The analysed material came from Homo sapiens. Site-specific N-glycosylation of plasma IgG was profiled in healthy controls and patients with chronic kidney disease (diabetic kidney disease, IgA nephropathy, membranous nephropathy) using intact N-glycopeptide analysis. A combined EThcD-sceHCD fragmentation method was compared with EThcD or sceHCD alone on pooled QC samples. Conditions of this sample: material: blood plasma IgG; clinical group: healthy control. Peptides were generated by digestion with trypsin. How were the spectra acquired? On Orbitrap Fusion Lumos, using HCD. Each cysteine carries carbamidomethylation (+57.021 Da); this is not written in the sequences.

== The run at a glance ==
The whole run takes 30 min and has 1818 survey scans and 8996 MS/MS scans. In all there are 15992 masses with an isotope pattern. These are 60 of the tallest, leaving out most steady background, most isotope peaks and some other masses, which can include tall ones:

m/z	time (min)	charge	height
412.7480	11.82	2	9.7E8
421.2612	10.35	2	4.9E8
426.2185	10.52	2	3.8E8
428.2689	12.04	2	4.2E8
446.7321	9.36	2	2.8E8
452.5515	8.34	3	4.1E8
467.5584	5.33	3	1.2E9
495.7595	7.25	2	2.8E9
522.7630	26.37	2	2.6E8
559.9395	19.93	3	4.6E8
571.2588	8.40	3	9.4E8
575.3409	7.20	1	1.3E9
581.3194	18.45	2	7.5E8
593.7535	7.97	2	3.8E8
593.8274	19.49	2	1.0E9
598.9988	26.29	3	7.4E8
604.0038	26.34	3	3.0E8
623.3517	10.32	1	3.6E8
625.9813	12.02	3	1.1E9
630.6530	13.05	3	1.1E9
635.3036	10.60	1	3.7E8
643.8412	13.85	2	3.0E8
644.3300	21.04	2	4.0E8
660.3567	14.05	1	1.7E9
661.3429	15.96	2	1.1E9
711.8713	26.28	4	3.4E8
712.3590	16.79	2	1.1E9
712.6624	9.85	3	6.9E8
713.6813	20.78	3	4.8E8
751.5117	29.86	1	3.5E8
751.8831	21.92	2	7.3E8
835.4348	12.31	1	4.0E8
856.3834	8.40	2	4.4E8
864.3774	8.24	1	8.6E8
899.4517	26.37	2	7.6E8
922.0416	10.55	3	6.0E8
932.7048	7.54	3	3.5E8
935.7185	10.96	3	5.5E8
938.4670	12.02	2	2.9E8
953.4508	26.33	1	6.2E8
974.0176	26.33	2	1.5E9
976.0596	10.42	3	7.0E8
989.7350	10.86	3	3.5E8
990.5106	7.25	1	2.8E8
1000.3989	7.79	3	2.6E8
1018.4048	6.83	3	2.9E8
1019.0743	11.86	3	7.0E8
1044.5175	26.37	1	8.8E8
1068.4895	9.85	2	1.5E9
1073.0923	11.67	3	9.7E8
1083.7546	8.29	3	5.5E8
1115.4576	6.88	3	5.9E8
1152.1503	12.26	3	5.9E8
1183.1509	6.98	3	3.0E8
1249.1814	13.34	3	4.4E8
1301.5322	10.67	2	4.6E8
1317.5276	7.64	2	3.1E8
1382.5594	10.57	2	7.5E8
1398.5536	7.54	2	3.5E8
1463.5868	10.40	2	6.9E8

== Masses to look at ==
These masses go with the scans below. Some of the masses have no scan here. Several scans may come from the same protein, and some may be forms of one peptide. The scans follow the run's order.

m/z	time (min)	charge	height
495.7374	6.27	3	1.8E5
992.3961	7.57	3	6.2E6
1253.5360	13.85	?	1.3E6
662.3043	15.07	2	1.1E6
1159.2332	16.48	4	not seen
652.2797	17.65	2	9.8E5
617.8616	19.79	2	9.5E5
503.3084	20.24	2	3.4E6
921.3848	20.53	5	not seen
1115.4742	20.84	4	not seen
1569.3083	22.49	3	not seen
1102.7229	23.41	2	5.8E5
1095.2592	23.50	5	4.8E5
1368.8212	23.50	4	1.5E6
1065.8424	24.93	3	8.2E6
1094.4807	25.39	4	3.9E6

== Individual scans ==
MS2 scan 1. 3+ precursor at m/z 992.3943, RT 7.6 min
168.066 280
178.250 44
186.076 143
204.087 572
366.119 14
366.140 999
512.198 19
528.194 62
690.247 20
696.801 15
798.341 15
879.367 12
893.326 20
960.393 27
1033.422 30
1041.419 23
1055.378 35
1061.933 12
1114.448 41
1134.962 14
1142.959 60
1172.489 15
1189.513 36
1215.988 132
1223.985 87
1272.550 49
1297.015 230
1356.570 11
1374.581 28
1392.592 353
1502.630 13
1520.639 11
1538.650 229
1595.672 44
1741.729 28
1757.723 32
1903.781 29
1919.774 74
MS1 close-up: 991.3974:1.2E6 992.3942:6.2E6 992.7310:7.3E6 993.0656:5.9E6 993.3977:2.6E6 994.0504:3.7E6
What each peak is: -
Putative peptide: not identified

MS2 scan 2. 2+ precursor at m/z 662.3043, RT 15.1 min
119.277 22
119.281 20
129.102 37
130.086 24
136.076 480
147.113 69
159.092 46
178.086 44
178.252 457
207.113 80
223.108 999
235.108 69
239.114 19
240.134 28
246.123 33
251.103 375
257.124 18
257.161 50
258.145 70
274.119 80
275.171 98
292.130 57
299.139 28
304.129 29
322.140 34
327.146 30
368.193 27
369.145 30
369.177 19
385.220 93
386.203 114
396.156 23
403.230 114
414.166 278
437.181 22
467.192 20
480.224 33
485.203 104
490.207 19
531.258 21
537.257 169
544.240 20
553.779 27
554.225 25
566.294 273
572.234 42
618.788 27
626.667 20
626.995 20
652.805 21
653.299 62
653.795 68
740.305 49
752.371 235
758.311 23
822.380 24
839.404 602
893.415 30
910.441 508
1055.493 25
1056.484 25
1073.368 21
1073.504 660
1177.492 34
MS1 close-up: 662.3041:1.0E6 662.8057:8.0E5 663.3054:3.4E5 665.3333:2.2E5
What each peak is:
147.113: y(1) +K
275.171: y(2) +Q
403.230: y(3) +Q
566.294: y(4) +Y
752.371: y(5) +W
839.404: y(6) +S
910.441: y(7) +A
1073.504: y(8) +Y
537.257: y(8)^2
618.788: y(9)^2 +Y
251.103: b(2) +SY
414.166: b(3) +Y
485.203: b(4) +A
572.234: b(5) +S
758.311: b(6) +W
1177.492: b(9) +YQQ
129.102: y(1)-H2O
130.086: y(1)-NH3
257.161: y(2)-H2O
258.145: y(2)-NH3
385.220: y(3)-H2O
386.203: y(3)-NH3
822.380: y(6)-NH3
893.415: y(7)-NH3
1055.493: y(8)-H2O
1056.484: y(8)-NH3
396.156: b(3)-H2O
467.192: b(4)-H2O
554.225: b(5)-H2O
740.305: b(6)-H2O
223.108: a(2)
544.240: a(5)
653.299: precursor-H2O^2
653.795: precursor-NH3^2
207.113: internal-YA-CO
235.108: internal-YA
246.123: internal-SW-CO
257.124: internal-QQ
274.119: internal-SW
292.130: internal-YQ
304.129: internal-YAS-H2O
322.140: internal-YAS
437.181: internal-SWY
136.076: imm(Y)
159.092: imm(W)
Putative peptide: SYYASWYQQK, probability 0.99

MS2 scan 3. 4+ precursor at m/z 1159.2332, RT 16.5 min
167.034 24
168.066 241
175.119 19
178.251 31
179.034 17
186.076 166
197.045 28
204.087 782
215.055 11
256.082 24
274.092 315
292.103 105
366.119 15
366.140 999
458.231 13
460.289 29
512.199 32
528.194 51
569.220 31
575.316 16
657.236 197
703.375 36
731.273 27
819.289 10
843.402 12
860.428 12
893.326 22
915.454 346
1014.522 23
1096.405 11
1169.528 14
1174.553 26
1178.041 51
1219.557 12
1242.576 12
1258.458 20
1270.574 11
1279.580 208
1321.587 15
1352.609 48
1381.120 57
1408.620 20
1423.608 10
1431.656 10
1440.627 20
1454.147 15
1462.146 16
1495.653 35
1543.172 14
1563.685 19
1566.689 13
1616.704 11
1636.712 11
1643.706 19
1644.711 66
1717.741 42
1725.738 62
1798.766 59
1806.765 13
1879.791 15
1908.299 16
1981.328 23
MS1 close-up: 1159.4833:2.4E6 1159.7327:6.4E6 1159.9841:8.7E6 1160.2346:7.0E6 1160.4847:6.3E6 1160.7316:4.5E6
What each peak is:
175.119: y(1) +R
460.289: y(4) +TAI
575.316: y(5) +D
703.375: y(6) +Q
915.454: y(8) +PD
458.231: y(8)^2
1014.522: y(9) +V
1174.553: y(10) +C
1321.587: y(11) +M[+15.9949]
1408.620: y(12) +S
1495.653: y(13) +S
1566.689: y(14) +A
860.428: b(8)
1440.627: b(13)
1431.656: y(13)-CH4SO
843.402: b(8)-NH3
1423.608: b(13)-NH3
168.066: oxonium HexNAc-2H2O
186.076: oxonium HexNAc-H2O
204.087: oxonium HexNAc
274.092: oxonium NeuAc-H2O
292.103: oxonium NeuAc
366.140: oxonium HexHexNAc
528.194: oxonium Hex2HexNAc
657.236: oxonium HexHexNAcNeuAc
1178.041: Y0^2
1279.580: Y1^2
1381.120: Y2^2
1462.146: Y3^2
1543.172: Y4^2
Putative peptide: GLTFQQNASSM[+15.9949]CVPDQDTAIR plus an N-glycan near 2279 Da; its composition is open, probability 0.90

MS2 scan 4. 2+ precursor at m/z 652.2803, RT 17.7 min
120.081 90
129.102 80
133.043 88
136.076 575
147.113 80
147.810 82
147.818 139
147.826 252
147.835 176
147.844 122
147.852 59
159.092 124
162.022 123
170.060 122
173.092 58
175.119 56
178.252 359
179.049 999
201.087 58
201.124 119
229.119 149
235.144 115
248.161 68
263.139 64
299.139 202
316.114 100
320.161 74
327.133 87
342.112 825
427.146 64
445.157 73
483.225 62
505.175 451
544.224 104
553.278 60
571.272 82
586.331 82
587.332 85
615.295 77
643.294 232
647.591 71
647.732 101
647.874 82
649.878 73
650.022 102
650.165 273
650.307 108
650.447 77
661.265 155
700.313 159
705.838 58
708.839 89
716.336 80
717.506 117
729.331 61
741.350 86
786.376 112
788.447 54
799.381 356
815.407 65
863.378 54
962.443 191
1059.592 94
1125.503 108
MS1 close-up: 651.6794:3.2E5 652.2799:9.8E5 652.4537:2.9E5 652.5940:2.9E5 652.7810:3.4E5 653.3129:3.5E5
What each peak is:
179.049: y(1) +C
342.112: y(2) +Y
505.175: y(3) +Y
661.265: y(5) +GV
229.119: b(2) +VE
544.224: b(5) +AED
643.294: b(6) +V
700.313: b(7) +G
799.381: b(8) +V
962.443: b(9) +Y
1125.503: b(10) +Y
201.124: a(2)
615.295: a(6)
173.092: internal-EA-CO
201.087: internal-EA
235.144: internal-VY-CO
263.139: internal-VY
299.139: internal-YY-CO
316.114: internal-AED
320.161: internal-GVY
327.133: internal-YY
445.157: internal-EAED
483.225: internal-GVYY
133.043: imm(C(cam))
136.076: imm(Y)
Putative peptide: VEAEDVGVYYC, probability 0.99

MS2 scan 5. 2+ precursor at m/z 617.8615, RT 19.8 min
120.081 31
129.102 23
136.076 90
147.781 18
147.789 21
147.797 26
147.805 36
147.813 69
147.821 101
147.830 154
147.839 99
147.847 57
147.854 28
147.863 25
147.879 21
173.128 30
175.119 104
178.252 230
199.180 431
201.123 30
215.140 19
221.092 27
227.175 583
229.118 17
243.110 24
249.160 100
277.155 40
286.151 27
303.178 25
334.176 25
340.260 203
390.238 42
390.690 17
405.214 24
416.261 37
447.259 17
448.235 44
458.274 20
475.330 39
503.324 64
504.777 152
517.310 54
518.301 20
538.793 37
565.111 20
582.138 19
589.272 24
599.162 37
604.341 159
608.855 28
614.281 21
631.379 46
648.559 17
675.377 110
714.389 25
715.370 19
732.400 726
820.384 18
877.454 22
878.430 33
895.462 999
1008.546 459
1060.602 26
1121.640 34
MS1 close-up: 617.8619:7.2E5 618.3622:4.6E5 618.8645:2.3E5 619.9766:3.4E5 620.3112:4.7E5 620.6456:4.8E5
What each peak is:
517.310: y(5)
604.341: y(6) +S
675.377: y(7) +A
732.400: y(8) +G
895.462: y(9) +Y
448.235: y(9)^2
1008.546: y(10) +I
504.777: y(10)^2
1121.640: y(11) +L
227.175: b(2) +LL
340.260: b(3) +I
503.324: b(4) +Y
631.379: b(6) +GA
714.389: y(8)-H2O
715.370: y(8)-NH3
877.454: y(9)-H2O
878.430: y(9)-NH3
199.180: a(2)
475.330: a(4)
608.855: precursor-H2O^2
173.128: internal-SI-CO
201.123: internal-SI
221.092: internal-YG
249.160: internal-IY-CO
277.155: internal-IY
334.176: internal-IYG
390.238: internal-LIY
405.214: internal-IYGA
447.259: internal-LIYG
136.076: imm(Y)
Putative peptide: LLIYGASIRATG, probability 0.99

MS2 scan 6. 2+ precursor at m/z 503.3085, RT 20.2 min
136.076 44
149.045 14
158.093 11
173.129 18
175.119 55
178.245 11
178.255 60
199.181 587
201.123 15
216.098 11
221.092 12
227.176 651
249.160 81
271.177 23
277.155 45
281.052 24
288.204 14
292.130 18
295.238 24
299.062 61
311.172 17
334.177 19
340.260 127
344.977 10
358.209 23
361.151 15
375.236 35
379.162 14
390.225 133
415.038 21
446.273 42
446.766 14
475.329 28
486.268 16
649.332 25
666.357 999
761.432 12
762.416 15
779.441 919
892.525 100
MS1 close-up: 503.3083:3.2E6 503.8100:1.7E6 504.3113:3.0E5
Compared with scan 5, the neutral mass is about 229.11 Da lighter. The peaks in common include that scan's b(2) and b(3). Moved by the same mass: scan 5's y(5) to 288.204 (y(2) here), y(6) to 375.236 (y(3) here), y(7) to 446.273 (y(4) here), y(9) to 666.357 (y(6) here), y(10) to 779.441 (y(7) here).
What each peak is:
175.119: y(1) +R
288.204: y(2) +I
375.236: y(3) +S
446.273: y(4) +A
666.357: y(6) +YG
779.441: y(7) +I
390.225: y(7)^2
892.525: y(8) +L
446.766: y(8)^2
227.176: b(2) +LL
340.260: b(3) +I
158.093: y(1)-NH3
271.177: y(2)-NH3
358.209: y(3)-NH3
486.268: y(5)-NH3
649.332: y(6)-NH3
761.432: y(7)-H2O
762.416: y(7)-NH3
199.181: a(2)
173.129: internal-SI-CO
201.123: internal-SI
216.098: internal-GAS
221.092: internal-YG
249.160: internal-IY-CO
277.155: internal-IY
292.130: internal-YGA
334.177: internal-IYG
379.162: internal-YGAS
136.076: imm(Y)
Putative peptide: LLIYGASIR, probability 0.99

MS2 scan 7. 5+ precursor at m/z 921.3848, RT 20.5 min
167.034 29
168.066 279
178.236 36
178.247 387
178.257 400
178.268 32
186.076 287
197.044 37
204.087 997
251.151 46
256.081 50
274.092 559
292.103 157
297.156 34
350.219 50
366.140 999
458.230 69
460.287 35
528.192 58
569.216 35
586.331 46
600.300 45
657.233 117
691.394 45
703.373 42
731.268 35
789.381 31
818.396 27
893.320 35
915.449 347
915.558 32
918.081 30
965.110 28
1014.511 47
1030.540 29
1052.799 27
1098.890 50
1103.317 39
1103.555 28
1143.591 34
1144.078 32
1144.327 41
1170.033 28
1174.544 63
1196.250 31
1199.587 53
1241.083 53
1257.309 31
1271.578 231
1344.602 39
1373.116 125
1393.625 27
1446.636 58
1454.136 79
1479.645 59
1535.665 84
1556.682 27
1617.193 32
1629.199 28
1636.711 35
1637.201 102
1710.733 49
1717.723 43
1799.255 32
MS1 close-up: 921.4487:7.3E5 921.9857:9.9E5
What each peak is:
460.287: y(4)
703.373: y(6) +QD
818.396: y(7) +D
915.449: y(8) +P
458.230: y(8)^2
1014.511: y(9) +V
1174.544: y(10) +C
1479.645: y(13) +SSM
789.381: b(7)
1636.711: b(15)
168.066: oxonium HexNAc-2H2O
186.076: oxonium HexNAc-H2O
204.087: oxonium HexNAc
274.092: oxonium NeuAc-H2O
292.103: oxonium NeuAc
366.140: oxonium HexHexNAc
528.192: oxonium Hex2HexNAc
657.233: oxonium HexHexNAcNeuAc
1170.033: Y0^2
1271.578: Y1^2
1344.602: Y1+Fuc^2
1373.116: Y2^2
1454.136: Y3^2
Putative peptide: GLTFQQN[+2262.8143]ASSMCVPDQDTAIR as its M+1 isotope, probability 0.90

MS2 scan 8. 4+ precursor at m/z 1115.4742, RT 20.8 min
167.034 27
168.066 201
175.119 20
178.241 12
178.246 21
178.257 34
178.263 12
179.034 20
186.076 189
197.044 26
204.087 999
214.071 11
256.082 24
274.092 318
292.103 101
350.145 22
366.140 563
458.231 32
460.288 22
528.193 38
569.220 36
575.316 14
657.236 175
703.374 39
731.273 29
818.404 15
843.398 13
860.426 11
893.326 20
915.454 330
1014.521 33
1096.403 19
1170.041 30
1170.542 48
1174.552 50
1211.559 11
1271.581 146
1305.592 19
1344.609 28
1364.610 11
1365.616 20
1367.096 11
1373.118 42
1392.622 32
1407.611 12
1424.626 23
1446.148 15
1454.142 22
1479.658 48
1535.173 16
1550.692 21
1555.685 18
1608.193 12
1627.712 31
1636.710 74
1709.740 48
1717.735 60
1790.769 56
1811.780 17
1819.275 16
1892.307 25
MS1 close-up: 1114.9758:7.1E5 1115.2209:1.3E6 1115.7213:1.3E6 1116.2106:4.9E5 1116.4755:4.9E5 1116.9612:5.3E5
What each peak is:
175.119: y(1) +R
460.288: y(4) +TAI
575.316: y(5) +D
703.374: y(6) +Q
818.404: y(7) +D
915.454: y(8) +P
458.231: y(8)^2
1014.521: y(9) +V
1174.552: y(10) +C
1305.592: y(11) +M
1392.622: y(12) +S
1479.658: y(13) +S
1550.692: y(14) +A
860.426: b(8)
1424.626: b(13)
1636.710: b(15) +PD
843.398: b(8)-NH3
1407.611: b(13)-NH3
168.066: oxonium HexNAc-2H2O
186.076: oxonium HexNAc-H2O
204.087: oxonium HexNAc
366.140: oxonium HexHexNAc
528.193: oxonium Hex2HexNAc
1170.041: Y0^2
1271.581: Y1^2
1344.609: Y1+Fuc^2
1373.118: Y2^2
1446.148: Y2+Fuc^2
1454.142: Y3^2
1535.173: Y4^2
1170.542: Y0^2 isotope
Putative peptide: GLTFQQNASSMCVPDQDTAIR carrying about 2118 Da of N-glycan of unsettled composition, taking the precursor as the M+2 isotope peak, probability 0.90

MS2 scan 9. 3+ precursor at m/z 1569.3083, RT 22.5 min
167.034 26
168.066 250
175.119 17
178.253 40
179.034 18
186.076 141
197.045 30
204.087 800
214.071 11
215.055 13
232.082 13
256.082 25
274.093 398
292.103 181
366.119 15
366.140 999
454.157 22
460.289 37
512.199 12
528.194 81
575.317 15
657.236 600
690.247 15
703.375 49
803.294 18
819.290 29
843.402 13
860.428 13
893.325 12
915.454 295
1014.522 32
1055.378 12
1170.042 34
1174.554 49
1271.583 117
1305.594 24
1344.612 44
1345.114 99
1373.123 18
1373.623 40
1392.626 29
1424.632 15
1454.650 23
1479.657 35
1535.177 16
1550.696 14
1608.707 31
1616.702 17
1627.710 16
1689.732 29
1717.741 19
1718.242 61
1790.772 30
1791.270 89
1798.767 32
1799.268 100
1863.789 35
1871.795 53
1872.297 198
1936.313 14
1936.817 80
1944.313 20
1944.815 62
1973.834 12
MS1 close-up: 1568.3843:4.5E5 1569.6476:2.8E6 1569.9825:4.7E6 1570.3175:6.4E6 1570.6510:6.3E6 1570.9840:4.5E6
What each peak is:
175.119: y(1) +R
460.289: y(4) +TAI
575.317: y(5) +D
703.375: y(6) +Q
915.454: y(8) +PD
1014.522: y(9) +V
1174.554: y(10) +C
1305.594: y(11) +M
1392.626: y(12) +S
1479.657: y(13) +S
1550.696: y(14) +A
860.428: b(8)
1424.632: b(13)
843.402: b(8)-NH3
168.066: oxonium HexNAc-2H2O
186.076: oxonium HexNAc-H2O
204.087: oxonium HexNAc
274.093: oxonium NeuAc-H2O
292.103: oxonium NeuAc
366.140: oxonium HexHexNAc
528.194: oxonium Hex2HexNAc
657.236: oxonium HexHexNAcNeuAc
1170.042: Y0^2
1271.583: Y1^2
1373.123: Y2^2
1535.177: Y4^2
1373.623: Y2^2 isotope
Putative peptide: GLTFQQNASSMCVPDQDTAIR carrying about 2367 Da of N-glycan of unsettled composition, probability 0.90

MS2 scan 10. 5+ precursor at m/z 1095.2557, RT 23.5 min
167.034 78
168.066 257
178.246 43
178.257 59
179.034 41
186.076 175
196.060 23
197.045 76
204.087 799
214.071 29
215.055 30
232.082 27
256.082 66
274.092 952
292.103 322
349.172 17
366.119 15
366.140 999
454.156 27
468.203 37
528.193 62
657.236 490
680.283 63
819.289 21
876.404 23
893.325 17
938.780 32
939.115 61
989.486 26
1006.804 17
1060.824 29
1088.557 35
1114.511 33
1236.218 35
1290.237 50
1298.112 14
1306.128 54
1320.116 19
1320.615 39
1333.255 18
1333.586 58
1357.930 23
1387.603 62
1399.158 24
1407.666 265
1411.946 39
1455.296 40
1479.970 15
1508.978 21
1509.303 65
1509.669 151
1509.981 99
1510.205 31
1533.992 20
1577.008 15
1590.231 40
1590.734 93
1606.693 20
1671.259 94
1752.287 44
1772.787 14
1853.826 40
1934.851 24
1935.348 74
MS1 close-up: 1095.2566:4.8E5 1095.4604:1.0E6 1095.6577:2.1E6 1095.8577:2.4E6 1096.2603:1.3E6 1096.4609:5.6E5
What each peak is:
349.172: y(3) +SDK
468.203: b(4)
680.283: b(6) +PD
876.404: b(8) +PV
989.486: b(9) +L
1088.557: b(10) +V
168.066: oxonium HexNAc-2H2O
186.076: oxonium HexNAc-H2O
204.087: oxonium HexNAc
274.092: oxonium NeuAc-H2O
292.103: oxonium NeuAc
366.140: oxonium HexHexNAc
528.193: oxonium Hex2HexNAc
657.236: oxonium HexHexNAcNeuAc
938.780: Y1^3
1114.511: Y4^3
1306.128: Y0^2
1407.666: Y1^2
1590.231: Y3^2
1671.259: Y4^2
1752.287: Y5^2
939.115: Y1^3 isotope
1590.734: Y3^2 isotope
Putative peptide: LGHCPDPVLVNGEFSSSGPVN[+2861.0001]VSDK, probability 0.90

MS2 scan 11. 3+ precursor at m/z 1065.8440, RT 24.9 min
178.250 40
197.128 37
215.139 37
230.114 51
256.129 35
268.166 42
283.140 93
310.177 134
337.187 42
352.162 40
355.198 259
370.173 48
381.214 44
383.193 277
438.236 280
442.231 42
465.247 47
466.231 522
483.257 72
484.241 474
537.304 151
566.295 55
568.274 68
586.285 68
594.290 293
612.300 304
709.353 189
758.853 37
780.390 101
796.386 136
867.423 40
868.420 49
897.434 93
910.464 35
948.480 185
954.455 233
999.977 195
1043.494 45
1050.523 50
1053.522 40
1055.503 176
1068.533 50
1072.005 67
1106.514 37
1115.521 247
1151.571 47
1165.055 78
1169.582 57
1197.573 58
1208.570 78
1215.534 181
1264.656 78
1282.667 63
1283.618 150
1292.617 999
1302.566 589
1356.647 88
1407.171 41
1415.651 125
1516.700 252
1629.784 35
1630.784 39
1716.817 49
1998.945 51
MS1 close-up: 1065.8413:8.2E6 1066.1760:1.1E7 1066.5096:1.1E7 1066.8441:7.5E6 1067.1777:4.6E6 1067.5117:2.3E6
What each peak is:
1302.566: y(9)
1415.651: y(10) +L
1998.945: y(16)
999.977: y(16)^2
1055.503: y(17)-H2O^2
Putative peptide: TDPPIIEGNMEAARAVDLIPW[+15.9949]M[+15.9949]EYEFR, probability 0.25; TDPPIIEGNMEAARAVDLIP[+15.9949]WM[+15.9949]EYEFR, probability 0.10
Too few site-determining ions to place the modification firmly.

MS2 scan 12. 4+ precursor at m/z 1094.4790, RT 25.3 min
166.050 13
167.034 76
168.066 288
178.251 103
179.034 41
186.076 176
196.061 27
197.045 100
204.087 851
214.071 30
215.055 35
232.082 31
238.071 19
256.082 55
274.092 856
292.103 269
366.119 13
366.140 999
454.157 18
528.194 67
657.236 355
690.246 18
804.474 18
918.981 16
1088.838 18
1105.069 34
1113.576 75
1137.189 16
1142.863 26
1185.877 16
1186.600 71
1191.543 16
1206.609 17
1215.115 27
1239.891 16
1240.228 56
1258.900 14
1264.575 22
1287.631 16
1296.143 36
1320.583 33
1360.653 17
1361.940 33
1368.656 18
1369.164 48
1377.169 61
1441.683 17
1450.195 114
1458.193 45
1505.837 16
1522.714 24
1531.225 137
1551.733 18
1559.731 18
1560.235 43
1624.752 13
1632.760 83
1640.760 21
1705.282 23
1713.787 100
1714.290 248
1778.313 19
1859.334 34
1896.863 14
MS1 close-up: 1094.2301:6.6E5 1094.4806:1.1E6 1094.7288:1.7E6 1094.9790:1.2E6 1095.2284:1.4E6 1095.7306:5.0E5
What each peak is: -
Putative peptide: unassigned

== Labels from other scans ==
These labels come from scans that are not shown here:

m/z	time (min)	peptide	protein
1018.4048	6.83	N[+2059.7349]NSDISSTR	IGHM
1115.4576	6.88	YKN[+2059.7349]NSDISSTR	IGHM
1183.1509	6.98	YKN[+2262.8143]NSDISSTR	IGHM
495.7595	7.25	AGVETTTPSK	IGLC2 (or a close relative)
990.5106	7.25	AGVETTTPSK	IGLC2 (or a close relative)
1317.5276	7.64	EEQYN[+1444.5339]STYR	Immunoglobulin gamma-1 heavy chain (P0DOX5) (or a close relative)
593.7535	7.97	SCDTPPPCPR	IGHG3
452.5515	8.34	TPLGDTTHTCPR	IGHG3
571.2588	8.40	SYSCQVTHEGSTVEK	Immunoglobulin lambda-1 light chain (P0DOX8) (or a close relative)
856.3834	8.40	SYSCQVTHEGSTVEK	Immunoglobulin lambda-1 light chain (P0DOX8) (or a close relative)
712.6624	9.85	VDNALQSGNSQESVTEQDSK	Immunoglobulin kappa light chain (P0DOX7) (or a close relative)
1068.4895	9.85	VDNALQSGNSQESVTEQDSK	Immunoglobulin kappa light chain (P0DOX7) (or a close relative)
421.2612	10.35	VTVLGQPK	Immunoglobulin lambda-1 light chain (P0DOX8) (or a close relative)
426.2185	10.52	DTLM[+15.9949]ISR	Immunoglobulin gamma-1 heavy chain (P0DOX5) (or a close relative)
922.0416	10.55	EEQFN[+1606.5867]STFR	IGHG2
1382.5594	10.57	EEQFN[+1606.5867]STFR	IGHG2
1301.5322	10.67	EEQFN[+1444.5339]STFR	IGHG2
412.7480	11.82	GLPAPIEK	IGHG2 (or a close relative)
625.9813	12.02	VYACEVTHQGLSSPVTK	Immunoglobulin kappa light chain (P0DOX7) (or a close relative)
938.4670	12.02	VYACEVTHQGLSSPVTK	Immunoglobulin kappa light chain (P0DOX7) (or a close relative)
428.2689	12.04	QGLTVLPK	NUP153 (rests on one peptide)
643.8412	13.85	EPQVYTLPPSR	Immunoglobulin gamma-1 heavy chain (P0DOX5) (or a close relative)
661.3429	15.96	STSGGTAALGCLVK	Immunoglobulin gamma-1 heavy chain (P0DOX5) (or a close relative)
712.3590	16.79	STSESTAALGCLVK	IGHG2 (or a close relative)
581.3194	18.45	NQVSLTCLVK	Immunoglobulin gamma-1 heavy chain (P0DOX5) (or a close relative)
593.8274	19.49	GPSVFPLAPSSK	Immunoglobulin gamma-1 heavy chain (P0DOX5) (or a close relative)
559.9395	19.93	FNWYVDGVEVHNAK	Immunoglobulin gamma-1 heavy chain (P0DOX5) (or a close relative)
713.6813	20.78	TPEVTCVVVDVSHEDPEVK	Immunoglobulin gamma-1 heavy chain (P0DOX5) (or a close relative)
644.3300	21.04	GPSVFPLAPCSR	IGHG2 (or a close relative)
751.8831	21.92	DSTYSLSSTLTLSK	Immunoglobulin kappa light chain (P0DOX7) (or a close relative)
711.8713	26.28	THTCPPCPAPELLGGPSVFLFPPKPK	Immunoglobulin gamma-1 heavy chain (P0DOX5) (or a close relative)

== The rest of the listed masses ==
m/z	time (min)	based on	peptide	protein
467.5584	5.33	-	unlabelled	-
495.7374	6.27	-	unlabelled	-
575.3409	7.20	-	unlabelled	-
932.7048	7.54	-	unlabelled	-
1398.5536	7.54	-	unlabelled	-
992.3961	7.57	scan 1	unlabelled	-
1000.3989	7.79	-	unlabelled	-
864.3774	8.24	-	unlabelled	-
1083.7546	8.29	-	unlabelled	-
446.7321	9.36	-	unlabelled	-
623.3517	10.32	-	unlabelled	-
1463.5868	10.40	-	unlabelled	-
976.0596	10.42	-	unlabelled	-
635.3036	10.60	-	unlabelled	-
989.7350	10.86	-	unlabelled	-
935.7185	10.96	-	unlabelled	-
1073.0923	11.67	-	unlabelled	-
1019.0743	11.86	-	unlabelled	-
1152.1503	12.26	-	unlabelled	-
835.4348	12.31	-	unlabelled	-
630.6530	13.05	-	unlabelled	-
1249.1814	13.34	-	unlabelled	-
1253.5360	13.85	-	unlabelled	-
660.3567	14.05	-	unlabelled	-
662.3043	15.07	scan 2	SYYASWYQQK	IGLV3-19
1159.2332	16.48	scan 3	GLTFQQNASSM[+15.9949]CVPDQDTAIR carrying about 2279 Da of N-glycan of unsettled composition	IGHM (or a close relative)
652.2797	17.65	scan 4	VEAEDVGVYYC	IGKV2D-29 (or a close relative)
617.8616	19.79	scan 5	LLIYGASIRATG	IGKV3D-15
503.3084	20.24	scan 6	LLIYGASIR	IGKV3D-15
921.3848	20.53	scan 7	GLTFQQN[+2262.8143]ASSMCVPDQDTAIR as its M+1 isotope	IGHM (or a close relative)
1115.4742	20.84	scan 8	GLTFQQNASSMCVPDQDTAIR, glycosylated (about 2118 Da of glycan, composition uncertain), taking the precursor as the M+2 isotope peak	IGHM (or a close relative)
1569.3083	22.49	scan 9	GLTFQQNASSMCVPDQDTAIR plus an N-glycan near 2367 Da; its composition is open	IGHM (or a close relative)
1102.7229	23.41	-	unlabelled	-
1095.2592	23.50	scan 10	LGHCPDPVLVNGEFSSSGPVN[+2861.0001]VSDK	C4BPB
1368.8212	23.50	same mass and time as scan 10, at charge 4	LGHCPDPVLVNGEFSSSGPVN[+2861.0001]VSDK	C4BPB
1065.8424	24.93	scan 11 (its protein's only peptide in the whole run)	TDPPIIEGNMEAARAVDLIPW[+15.9949]M[+15.9949]EYEFR (only a guess)	CNTN1, if the peptide is right (rests on one peptide)
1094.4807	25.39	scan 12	unlabelled	-
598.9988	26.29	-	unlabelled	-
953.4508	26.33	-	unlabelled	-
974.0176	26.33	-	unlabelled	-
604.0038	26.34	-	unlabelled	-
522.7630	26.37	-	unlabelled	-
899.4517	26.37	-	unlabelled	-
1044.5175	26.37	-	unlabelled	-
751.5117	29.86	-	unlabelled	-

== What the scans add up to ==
- Scans 5 and 6: 2 peptides of Immunoglobulin kappa variable 3D-15 (IGKV3D-15, A0A087WSY6). These scans cover residues 66-77 of its 115 residues.